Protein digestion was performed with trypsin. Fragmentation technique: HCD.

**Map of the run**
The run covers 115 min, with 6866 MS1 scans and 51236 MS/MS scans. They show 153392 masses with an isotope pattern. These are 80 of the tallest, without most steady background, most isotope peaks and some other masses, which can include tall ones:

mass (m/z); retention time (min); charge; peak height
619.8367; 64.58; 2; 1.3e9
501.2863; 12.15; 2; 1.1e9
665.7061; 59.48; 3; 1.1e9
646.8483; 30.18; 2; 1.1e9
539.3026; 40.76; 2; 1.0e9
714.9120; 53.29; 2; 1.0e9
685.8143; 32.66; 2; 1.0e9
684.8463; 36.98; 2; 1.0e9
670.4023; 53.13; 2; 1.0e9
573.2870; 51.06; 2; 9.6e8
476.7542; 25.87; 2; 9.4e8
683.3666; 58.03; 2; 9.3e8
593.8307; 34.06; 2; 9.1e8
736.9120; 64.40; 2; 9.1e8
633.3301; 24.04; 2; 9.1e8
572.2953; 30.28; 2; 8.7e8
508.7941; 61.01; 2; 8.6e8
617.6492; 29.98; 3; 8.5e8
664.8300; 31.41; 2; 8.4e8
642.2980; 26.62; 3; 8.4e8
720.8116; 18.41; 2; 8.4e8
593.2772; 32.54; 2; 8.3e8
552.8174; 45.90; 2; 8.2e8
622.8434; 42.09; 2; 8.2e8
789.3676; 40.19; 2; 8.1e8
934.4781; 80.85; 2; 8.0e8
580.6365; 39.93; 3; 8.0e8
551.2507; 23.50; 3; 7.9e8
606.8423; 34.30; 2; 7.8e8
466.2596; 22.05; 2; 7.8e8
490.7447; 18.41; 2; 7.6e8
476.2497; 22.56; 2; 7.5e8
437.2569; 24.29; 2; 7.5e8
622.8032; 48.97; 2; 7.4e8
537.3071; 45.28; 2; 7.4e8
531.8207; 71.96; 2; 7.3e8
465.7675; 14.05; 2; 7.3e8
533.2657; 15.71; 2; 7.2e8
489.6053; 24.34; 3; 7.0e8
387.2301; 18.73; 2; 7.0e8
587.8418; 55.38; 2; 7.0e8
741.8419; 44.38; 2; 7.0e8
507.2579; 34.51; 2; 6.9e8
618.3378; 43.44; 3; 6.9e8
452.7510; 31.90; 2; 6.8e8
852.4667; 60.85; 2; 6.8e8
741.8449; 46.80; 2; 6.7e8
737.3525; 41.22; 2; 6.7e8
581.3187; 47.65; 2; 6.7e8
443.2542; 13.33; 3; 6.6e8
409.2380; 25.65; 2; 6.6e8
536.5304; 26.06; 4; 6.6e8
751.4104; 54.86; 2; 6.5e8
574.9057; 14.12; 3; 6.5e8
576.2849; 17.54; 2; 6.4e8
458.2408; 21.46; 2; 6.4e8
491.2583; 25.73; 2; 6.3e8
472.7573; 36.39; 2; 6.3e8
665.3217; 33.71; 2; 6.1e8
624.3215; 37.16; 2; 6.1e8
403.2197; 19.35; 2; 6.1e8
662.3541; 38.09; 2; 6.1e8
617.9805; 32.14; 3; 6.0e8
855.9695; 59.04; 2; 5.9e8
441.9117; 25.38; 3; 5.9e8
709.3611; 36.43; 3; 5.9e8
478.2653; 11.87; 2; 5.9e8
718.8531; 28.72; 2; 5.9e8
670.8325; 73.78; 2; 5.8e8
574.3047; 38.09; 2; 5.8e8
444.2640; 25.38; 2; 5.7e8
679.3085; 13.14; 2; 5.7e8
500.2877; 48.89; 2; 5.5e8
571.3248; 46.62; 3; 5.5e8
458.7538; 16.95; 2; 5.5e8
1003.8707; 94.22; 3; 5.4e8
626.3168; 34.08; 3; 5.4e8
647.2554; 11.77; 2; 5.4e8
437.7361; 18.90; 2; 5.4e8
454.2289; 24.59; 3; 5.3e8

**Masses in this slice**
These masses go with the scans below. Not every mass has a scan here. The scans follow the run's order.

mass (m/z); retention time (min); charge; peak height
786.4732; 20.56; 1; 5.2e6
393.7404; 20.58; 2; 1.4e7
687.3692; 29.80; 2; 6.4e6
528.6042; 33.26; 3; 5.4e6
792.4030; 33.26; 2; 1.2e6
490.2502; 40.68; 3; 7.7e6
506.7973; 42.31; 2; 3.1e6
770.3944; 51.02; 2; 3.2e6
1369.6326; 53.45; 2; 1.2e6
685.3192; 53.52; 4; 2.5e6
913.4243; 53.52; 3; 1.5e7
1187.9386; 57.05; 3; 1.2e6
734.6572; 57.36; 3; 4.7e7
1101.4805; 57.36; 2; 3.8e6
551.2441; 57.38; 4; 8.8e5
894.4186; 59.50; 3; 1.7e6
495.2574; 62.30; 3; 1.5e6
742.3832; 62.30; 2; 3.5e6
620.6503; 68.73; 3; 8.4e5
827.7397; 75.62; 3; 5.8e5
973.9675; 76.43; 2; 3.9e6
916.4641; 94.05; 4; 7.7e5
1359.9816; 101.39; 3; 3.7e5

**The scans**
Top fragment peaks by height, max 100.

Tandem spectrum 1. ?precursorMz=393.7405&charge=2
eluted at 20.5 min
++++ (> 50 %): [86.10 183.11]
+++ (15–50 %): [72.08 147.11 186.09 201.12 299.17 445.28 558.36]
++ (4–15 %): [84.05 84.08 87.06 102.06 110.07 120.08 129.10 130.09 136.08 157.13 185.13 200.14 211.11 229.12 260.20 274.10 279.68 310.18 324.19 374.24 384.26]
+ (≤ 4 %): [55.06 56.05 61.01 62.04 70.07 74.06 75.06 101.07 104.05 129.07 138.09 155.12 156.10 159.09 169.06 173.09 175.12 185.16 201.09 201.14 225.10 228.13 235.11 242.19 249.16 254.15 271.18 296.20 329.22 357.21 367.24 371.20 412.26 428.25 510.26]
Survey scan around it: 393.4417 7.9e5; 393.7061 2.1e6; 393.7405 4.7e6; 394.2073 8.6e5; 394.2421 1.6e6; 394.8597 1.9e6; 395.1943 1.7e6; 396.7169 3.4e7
Matched peaks: y1 147.11, y2 260.20, y3 374.24, y4 445.28, y5 558.36, y5++ 279.68, y6++ 329.22, b2 229.12, y1-H2O 129.10, y1-NH3 130.09, y2-H2O 242.19, y3-NH3 357.21, y4-NH3 428.25, b2-H2O 211.11, b3-H2O 324.19, b5-NH3 510.26, a1 102.06, a2 201.12, int(LA-CO) 157.13, int(LA) 185.13, int(AN) 186.09, int(NI-CO) 200.14, int(NI) 228.13, int(LAN) 299.17, int(LANI) 412.26, V immonium 72.08, E-H2O immonium 84.05, K-NH3 immonium 84.08, L/I immonium 86.10, N immonium 87.06
Best candidate: EVLANIK, 0.99

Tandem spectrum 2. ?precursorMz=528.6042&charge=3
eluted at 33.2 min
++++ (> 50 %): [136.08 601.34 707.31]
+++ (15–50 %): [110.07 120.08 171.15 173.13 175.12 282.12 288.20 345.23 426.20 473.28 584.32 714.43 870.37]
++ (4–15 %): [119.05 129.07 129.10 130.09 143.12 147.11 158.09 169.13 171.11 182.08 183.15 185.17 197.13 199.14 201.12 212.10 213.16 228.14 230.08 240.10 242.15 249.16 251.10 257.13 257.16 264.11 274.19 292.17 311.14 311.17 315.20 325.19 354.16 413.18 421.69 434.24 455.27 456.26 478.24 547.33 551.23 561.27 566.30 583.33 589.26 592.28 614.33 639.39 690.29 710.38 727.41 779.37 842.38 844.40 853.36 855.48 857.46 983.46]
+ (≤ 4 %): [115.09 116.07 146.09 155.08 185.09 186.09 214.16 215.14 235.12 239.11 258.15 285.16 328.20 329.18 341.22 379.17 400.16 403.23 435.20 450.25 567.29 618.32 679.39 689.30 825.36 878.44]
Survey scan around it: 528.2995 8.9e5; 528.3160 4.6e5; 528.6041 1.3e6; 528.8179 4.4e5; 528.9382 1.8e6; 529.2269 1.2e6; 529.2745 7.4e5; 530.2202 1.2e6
Matched peaks: y1 175.12, y2 274.19, y3 345.23, y4 473.28, y5 601.34, y6 714.43, b3 282.12, b4 379.17, b5 478.24, b6 592.28, b7 707.31, b7++ 354.16, b8 870.37, b9 983.46, y1-NH3 158.09, y2-NH3 257.16, y3-NH3 328.20, y4-H2O 455.27, y4-NH3 456.26, y5-NH3 584.32, b3-H2O 264.11, b7-H2O 689.30, b7-NH3 690.29, b8-NH3 853.36, a5 450.25, a8 842.38, int(AV-CO) 143.12, int(PV-CO) 169.13, int(AV) 171.11, int(PV) 197.13, int(IQ-CO) 214.16, int(ND) 230.08, int(HP) 235.12, int(IQ) 242.15, int(QQ) 257.13, int(PVN) 311.17, int(PVND) 426.20, int(PVNDY) 589.26, H immonium 110.07, Y immonium 136.08
Best candidate: SGHPVNDYIQQAVR, 0.99

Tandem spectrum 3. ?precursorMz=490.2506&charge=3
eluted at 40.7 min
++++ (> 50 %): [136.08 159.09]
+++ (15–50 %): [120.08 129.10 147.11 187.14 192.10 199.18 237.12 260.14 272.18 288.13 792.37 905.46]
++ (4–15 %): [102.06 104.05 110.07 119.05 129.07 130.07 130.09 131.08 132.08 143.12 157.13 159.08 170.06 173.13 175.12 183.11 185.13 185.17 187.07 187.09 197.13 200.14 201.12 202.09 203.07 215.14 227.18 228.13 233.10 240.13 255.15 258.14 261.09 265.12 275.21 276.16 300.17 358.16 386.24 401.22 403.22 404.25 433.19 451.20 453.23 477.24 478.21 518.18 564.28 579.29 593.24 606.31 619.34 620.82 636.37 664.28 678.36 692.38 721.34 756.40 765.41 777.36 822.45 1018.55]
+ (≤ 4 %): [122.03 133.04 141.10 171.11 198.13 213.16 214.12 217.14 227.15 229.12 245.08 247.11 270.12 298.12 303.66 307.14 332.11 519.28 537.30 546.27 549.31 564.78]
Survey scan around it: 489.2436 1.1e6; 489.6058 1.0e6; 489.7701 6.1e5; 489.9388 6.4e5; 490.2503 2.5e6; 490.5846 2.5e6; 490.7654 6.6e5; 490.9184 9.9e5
Matched peaks: no assignments
Best candidate: unidentified

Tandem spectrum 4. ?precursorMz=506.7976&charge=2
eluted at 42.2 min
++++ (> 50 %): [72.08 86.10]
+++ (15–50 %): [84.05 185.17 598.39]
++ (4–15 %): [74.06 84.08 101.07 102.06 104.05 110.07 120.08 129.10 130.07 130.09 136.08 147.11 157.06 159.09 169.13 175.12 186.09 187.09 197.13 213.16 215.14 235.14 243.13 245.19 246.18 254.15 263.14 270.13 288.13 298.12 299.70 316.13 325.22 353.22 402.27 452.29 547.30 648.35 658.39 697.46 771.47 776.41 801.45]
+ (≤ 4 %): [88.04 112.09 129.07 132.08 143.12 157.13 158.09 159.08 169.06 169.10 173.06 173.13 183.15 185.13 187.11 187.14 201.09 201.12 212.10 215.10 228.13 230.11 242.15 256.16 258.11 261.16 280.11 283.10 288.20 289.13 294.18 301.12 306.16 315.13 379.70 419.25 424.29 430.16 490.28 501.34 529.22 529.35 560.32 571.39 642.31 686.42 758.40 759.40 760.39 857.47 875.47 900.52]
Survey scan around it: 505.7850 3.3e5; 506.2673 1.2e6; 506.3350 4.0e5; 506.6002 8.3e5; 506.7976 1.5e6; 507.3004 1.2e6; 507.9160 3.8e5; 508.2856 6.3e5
Matched peaks: y1 147.11, y2 246.18, y4 402.27, y5 501.34, y6 598.39, y6++ 299.70, y7 697.46, b2 316.13, y1-H2O 129.10, y1-NH3 130.09, b2-H2O 298.12, a1 102.06, a2 288.13, int(PVG) 254.15, int(VGV) 256.16, int(VPVG) 353.22, int(PVGVV) 452.29, V immonium 72.08, E-H2O immonium 84.05, K-NH3 immonium 84.08, W immonium 159.09
Best candidate: EWVPVGVVK, 0.99

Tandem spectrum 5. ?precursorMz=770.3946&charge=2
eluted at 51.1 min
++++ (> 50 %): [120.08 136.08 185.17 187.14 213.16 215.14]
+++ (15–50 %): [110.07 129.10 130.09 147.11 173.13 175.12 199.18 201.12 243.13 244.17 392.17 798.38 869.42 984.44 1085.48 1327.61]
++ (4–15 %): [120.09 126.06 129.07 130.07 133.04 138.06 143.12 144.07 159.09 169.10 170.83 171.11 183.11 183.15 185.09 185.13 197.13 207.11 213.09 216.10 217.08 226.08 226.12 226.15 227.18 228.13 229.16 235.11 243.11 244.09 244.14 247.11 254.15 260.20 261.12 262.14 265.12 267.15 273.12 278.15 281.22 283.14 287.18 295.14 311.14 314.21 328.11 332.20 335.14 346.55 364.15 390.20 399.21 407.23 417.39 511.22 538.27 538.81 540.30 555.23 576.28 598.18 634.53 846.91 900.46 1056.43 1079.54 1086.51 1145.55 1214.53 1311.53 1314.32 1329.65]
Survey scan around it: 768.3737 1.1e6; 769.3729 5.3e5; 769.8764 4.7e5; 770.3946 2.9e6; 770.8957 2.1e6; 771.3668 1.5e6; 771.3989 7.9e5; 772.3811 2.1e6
Matched peaks: y1 147.11, y2 244.17, y3 407.23, y4 538.27, y6 798.38, y7 869.42, y8 984.44, y9 1085.48, y10 1214.53, y11 1327.61, b2 213.16, y1-H2O 129.10, y1-NH3 130.09, y2-H2O 226.15, y3-NH3 390.20, a2 185.17, int(PYM) 392.17, int(PYMY) 555.23, Y immonium 136.08
Best candidate: LVLETDAPYMYPK, 0.99

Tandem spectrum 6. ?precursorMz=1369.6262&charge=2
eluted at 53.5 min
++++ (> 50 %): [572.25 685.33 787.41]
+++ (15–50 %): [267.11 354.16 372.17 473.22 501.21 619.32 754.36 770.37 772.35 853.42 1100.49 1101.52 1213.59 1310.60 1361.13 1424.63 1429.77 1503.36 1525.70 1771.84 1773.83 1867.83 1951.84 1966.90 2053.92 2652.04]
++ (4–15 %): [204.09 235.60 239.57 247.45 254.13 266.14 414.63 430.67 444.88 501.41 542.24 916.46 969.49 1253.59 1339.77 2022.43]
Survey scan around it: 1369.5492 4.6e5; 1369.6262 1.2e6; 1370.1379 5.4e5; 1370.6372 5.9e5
Matched peaks: y5 619.32, y7 787.41, y8 916.46, y11 1310.60, y12 1424.63, y13 1525.70, y16 1867.83, y17 1966.90, y18 2053.92, b3 372.17, b4 501.21, b5 572.25, b6 685.33, b7 772.35, b10 1100.49, b11 1213.59, b17 1951.84, b3-H2O 354.16, b7-H2O 754.36, b8-H2O 853.42, a4 473.22, precursor-NH3++ 1361.13, int(HE) 267.11, int(PANQM) 542.24
Best candidate: AYHEALSVNDITNSC(+57.02)FEPANQMVK, 0.90

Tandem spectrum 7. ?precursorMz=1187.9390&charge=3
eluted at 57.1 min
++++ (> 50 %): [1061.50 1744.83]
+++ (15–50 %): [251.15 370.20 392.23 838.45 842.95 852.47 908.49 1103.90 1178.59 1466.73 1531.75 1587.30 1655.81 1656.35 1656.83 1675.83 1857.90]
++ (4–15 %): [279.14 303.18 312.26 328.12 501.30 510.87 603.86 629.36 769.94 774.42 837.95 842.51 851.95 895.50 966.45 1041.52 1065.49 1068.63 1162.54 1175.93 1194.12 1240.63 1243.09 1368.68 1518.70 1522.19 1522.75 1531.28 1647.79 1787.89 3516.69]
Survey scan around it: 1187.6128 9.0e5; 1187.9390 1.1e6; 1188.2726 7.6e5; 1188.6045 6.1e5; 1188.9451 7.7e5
Matched peaks: y2 303.18, y9 1061.50, y13 1518.70, y14 1647.79, y15 1744.83, y16 1857.90, y18++ 1041.52, y29+++ 1103.90, b2 251.15, b4 501.30, b5 629.36, b9 1068.63, b15++ 851.95, b16++ 908.49, b3-H2O 370.20, b14-H2O++ 774.42, b15-H2O++ 842.95
Best candidate: HIHLQLVNIHMAASHLPESEQIPSLNSMEQR via the M+2 peak, 0.90

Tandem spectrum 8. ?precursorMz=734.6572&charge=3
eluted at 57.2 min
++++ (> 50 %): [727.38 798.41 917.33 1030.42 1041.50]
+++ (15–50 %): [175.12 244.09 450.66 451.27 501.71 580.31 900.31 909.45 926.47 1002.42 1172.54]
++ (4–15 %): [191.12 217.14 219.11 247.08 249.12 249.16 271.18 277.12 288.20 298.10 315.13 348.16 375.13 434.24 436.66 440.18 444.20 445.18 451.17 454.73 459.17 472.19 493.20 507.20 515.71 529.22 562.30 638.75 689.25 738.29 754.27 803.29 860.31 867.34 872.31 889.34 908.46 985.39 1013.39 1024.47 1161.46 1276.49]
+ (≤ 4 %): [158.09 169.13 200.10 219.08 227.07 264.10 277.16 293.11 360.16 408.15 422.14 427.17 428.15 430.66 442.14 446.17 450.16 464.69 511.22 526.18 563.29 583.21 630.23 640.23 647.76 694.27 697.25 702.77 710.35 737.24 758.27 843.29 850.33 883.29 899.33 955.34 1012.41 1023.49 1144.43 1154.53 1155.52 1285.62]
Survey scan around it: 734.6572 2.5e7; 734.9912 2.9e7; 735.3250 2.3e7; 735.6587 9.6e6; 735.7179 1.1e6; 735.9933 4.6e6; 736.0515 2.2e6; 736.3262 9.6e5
Matched peaks: y1 175.12, y2 288.20, y3 451.27, y4 580.31, y5 727.38, y6 798.41, y7 926.47, y8 1041.50, y9 1172.54, y10 1285.62, b4 472.19, b5 529.22, b6 689.25, b7 803.29, b8 860.31, b8++ 430.66, b9 917.33, b9++ 459.17, b10 1030.42, b10++ 515.71, b11 1161.46, b12 1276.49, b12++ 638.75, b13++ 702.77, b14++ 738.29, y1-NH3 158.09, y2-NH3 271.18, y3-NH3 434.24, y4-H2O 562.30, y5-NH3 710.35, y7-H2O 908.46, y7-NH3 909.45, y7-H2O++ 454.73, y8-H2O 1023.49, y8-NH3 1024.47, y9-H2O 1154.53, y9-NH3 1155.52, b8-NH3 843.29, b8-NH3++ 422.14, b9-H2O 899.33, b9-NH3 900.31, b9-H2O++ 450.16, b9-NH3++ 450.66, b10-H2O 1012.41, b10-NH3 1013.39, b10-NH3++ 507.20, b11-NH3 1144.43, b12-NH3++ 630.23, b13-NH3++ 694.27, b16-H2O++ 867.34, a4 444.20, a9 889.34, a10 1002.42, int(AF-CO) 191.12, int(QA) 200.10, int(MD-CO) 219.08, int(AF) 219.11, int(DQ) 244.09, int(MD) 247.08, int(FE-CO) 249.12, int(YI-CO) 249.16, int(FE) 277.12, int(YI) 277.16, int(EY) 293.11, int(DQA) 315.13, int(AFE) 348.16, int(LMD) 360.16, int(MDQ) 375.13, int(FEY) 440.18, int(MDQA) 446.17, int(AFEY) 511.22
Best candidate: YGNHGC(+57.02)NGGLMDQAFEYIR, 0.99

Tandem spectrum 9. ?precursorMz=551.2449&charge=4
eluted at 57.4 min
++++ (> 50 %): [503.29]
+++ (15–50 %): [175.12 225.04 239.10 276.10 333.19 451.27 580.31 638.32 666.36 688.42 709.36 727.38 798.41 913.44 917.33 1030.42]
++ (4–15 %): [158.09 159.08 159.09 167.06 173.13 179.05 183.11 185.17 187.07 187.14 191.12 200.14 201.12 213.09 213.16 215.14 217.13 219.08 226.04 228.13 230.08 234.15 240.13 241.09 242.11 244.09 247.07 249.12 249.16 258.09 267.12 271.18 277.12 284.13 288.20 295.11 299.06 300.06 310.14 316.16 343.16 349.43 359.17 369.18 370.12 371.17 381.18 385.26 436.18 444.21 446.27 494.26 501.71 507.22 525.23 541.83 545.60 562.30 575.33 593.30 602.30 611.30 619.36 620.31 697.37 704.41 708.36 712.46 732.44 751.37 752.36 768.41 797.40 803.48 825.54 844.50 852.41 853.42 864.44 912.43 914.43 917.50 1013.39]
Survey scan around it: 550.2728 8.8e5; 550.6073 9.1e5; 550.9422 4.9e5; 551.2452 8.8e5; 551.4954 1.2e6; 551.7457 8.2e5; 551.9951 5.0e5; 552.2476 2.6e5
The same neutral mass as scan 8, at another charge and at about the same time. Shared peaks include that scan's b9, b10, y1, y2, y3, y4, y5 and y6.
Matched peaks: y1 175.12, y2 288.20, y3 451.27, y4 580.31, y5 727.38, y6 798.41, b9 917.33, b10 1030.42, y1-NH3 158.09, y2-NH3 271.18, y4-H2O 562.30, y5-H2O 709.36, b10-NH3 1013.39, int(GGL) 228.13
Best candidate: YGNHGC(+57.02)NGGLMDQAFEYIR, 0.90
Probably mixed in: SGPPDALVDMYGISAR (3+), giving b3 242.11, y3 333.19, y4 446.27, y5 503.29, b6 525.23, b7 638.32, y6 666.36, y7 797.40, b9 852.41, y8 912.43

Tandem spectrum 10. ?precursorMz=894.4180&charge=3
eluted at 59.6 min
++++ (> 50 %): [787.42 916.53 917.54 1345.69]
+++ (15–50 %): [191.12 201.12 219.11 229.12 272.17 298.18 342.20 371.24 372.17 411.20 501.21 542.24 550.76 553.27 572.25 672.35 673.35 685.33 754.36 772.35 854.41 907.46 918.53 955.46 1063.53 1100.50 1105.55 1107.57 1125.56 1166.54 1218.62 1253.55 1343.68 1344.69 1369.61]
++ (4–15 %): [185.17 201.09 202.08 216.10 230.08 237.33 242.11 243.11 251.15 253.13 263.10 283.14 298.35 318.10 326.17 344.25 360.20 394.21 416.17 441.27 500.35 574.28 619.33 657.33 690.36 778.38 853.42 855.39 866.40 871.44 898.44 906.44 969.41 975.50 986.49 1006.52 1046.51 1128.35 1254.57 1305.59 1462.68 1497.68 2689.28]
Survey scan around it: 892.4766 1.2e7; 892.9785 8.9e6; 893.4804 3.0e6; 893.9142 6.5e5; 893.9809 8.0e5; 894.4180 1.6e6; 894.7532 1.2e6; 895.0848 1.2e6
Relative to scan 6, the neutral mass is about 57.01 Da lighter. Shared peaks include scan 6's b3, b4, b5, b6, b7, b10, y5 and y7.
Matched peaks: y5 619.33, y6 690.36, y7 787.42, y7++ 394.21, y9 1063.53, y10 1166.54, y11 1253.55, y17++ 955.46, y23++ 1305.59, b3 372.17, b4 501.21, b5 572.25, b6 685.33, b7 772.35, b8 871.44, b10 1100.50, b10++ 550.76, y3-NH3 360.20, y6-NH3 673.35, y8-H2O 898.44, y9-NH3 1046.51, b7-H2O 754.36, b8-H2O 853.42, b10-NH3++ 542.24, b14-H2O 1497.68, a6 657.33, int(PAN) 283.14, int(PANQ) 411.20
Best candidate: AYHEALSVNDITNSCFEPANQMVK, 0.99

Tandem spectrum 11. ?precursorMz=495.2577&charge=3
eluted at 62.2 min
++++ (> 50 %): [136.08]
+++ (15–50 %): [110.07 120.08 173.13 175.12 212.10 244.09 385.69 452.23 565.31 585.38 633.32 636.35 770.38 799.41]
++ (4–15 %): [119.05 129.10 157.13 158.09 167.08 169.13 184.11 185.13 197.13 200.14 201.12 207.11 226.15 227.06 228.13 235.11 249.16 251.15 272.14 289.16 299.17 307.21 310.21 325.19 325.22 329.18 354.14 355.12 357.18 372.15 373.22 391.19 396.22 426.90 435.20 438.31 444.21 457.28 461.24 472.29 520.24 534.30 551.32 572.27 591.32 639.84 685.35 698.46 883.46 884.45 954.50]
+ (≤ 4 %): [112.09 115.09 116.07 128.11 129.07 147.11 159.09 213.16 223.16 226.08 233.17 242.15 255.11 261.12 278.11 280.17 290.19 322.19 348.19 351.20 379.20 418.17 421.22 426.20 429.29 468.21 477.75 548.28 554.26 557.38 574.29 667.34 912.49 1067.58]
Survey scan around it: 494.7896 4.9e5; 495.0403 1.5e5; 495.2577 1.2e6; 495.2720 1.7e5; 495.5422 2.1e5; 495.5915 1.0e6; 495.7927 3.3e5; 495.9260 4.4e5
Matched peaks: y1 175.12, y2 289.16, y3 452.23, y4 565.31, y5 636.35, y6 799.41, y7 912.49, b2 201.12, b3 329.18, b4 444.21, b5 572.27, b6 685.35, y1-NH3 158.09, y2-NH3 272.14, y3-NH3 435.20, y4-NH3 548.28, y10-H2O++ 633.32, b4-H2O 426.20, b5-H2O 554.26, b6-H2O 667.34, a2 173.13, int(AL-CO) 157.13, int(AL) 185.13, int(YA-CO) 207.11, int(YA) 235.11, int(LQ) 242.15, int(QD) 244.09, int(YN) 278.11, int(LYA) 348.19, int(LQD) 357.18, int(QDQ) 372.15, R-NH3 immonium 112.09, Y immonium 136.08
Best candidate: SLQDQLYALYNR, 0.99
Probably mixed in: KPVLFIPNLAIHLETDR (4+), giving b2 226.15, b3 325.22, y3 391.19, b4 438.31, y4 520.24, b5 585.38, b6 698.46, y6 770.38, y7 883.46, y8 954.50

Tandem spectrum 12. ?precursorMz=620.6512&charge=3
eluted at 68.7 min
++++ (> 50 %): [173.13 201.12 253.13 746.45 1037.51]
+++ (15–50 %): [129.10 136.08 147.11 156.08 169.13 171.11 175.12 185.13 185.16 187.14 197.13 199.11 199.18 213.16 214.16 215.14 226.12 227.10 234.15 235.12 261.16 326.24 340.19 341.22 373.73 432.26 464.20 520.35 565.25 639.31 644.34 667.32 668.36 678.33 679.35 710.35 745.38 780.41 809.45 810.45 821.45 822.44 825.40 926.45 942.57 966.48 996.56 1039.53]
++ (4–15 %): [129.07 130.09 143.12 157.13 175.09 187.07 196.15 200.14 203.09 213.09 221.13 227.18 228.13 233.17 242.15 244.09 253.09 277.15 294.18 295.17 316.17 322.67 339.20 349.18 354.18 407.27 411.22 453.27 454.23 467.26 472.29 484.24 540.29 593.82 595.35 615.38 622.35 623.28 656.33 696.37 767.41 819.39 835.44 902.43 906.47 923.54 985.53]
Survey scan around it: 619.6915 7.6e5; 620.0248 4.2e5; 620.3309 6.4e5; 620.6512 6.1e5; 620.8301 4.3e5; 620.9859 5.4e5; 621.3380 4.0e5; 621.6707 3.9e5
Matched peaks: y1 156.08, y2 253.13, y3 354.18, y4 467.26, y6 639.31, y7 710.35, b2 203.09, b3 316.17, b6 667.32, b7 780.41, b9 966.48, b10 1037.51, y2-H2O 235.12, a2 175.09
Best candidate: MALVHDIGEAIAGDITPH, 0.99

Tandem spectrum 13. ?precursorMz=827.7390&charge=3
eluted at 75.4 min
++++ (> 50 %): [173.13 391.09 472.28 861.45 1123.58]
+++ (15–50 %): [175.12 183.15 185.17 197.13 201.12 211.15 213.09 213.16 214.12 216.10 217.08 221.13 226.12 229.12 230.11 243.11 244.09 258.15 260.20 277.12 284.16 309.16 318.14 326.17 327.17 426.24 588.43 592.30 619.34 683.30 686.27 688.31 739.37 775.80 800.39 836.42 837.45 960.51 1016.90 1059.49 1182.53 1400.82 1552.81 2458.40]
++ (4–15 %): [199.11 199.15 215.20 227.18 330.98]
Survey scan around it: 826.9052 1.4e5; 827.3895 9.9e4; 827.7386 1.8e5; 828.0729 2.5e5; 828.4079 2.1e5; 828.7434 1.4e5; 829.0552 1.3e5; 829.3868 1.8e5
Matched peaks: y2 260.20, y4 472.28, y5 619.34, y7 861.45, y8 960.51, y9 1123.58, y13 1552.81, b2 201.12, a2 173.13, int(PQT-H2O) 309.16, int(DLP) 326.17, int(PQT) 327.17, int(C(+57.02)DD) 391.09, int(PQTV) 426.24
Best candidate: TVC(+57.02)DDLPQTVTQYVNQFPDLK, 0.90

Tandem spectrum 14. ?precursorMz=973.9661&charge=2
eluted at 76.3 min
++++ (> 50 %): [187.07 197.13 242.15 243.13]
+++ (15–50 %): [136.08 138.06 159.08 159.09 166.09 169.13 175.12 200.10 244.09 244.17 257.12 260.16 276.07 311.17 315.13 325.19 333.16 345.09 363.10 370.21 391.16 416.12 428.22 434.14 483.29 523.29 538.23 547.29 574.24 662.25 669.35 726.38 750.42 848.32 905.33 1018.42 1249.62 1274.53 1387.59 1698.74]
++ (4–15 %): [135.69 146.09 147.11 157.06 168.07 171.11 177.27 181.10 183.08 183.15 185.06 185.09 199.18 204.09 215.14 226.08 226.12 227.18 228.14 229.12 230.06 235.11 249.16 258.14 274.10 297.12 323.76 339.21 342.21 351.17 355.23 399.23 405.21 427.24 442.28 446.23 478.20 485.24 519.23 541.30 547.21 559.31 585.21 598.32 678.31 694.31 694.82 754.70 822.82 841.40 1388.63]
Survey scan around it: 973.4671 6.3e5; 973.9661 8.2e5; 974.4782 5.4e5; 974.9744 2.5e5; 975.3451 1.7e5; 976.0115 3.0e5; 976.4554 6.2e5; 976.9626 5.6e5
Matched peaks: no assignments
Best candidate: not identified

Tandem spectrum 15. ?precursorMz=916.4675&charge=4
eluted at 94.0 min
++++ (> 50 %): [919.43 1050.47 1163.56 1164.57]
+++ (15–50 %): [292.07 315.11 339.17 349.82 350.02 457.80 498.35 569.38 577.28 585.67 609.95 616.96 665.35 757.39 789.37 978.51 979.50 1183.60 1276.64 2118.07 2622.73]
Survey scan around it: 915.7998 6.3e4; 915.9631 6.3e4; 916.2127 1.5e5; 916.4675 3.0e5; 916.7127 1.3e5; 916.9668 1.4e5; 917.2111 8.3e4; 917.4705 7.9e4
Matched peaks: y5 577.28, y8 919.43, y9 1050.47, y10 1163.56, y11 1276.64, b13++ 757.39, b3-NH3 339.17, b10-NH3 1183.60, y10 isotope 1164.57
Best candidate: QNIFFAHQTIQNAC(+57.02)ATQALINLLMNVEDTDVK via the M+2 peak, 0.55

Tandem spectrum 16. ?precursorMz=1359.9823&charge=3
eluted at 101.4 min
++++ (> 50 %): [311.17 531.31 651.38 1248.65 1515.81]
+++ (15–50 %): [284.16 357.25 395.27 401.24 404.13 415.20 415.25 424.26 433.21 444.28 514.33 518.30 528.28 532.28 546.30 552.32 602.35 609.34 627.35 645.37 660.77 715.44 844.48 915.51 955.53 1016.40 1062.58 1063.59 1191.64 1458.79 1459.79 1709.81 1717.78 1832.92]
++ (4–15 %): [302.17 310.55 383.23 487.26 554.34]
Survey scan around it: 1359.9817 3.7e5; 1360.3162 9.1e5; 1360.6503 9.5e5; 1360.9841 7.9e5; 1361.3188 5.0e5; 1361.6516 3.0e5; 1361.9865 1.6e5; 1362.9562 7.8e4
Matched peaks: y3 357.25, y4 444.28, y5 531.31, y6 602.35, y7 715.44, y8 844.48, y9 915.51, y10 1062.58, y11 1191.64, y12 1248.65, y14 1458.79, y15 1515.81, b4 433.21, b5 546.30, b6 645.37, b9 955.53, b4-H2O 415.20, b5-H2O 528.28, b6-H2O 627.35, a5 518.30, int(TSL-H2O) 284.16, int(TSL) 302.17, int(VPN) 311.17, int(TSLV) 401.24, int(C(+57.02)NE) 404.13, int(LVPN) 424.26, int(PNVLQ) 552.32, int(PNVLQV) 651.38, y10 isotope 1063.59, y14 isotope 1459.79
Best candidate: LMTSLVPNVLQVC(+57.02)NETSDEDDSDGPLGEFAELASSLPK, 0.90

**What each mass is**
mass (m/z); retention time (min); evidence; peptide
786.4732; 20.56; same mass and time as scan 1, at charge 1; EVLANIK
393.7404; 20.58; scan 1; EVLANIK
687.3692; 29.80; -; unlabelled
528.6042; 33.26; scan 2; SGHPVNDYIQQAVR
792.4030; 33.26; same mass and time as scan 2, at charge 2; SGHPVNDYIQQAVR
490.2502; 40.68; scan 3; unlabelled
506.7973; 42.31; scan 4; EWVPVGVVK
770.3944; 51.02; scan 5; LVLETDAPYMYPK
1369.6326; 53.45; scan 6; AYHEALSVNDITNSC(+57.02)FEPANQMVK
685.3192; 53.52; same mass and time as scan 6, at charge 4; AYHEALSVNDITNSC(+57.02)FEPANQMVK
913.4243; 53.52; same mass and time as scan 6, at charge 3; AYHEALSVNDITNSC(+57.02)FEPANQMVK
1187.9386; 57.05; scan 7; HIHLQLVNIHMAASHLPESEQIPSLNSMEQR via the M+2 peak
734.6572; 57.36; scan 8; YGNHGC(+57.02)NGGLMDQAFEYIR
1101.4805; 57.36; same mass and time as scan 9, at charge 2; YGNHGC(+57.02)NGGLMDQAFEYIR
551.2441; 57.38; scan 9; YGNHGC(+57.02)NGGLMDQAFEYIR
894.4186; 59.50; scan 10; AYHEALSVNDITNSCFEPANQMVK
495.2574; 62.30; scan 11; SLQDQLYALYNR
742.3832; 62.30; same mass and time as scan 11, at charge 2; SLQDQLYALYNR
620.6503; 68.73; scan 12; MALVHDIGEAIAGDITPH
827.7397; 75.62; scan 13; TVC(+57.02)DDLPQTVTQYVNQFPDLK
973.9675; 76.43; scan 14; unlabelled
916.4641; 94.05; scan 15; QNIFFAHQTIQNAC(+57.02)ATQALINLLMNVEDTDVK via the M+2 peak (uncertain)
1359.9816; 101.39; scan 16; LMTSLVPNVLQVC(+57.02)NETSDEDDSDGPLGEFAELASSLPK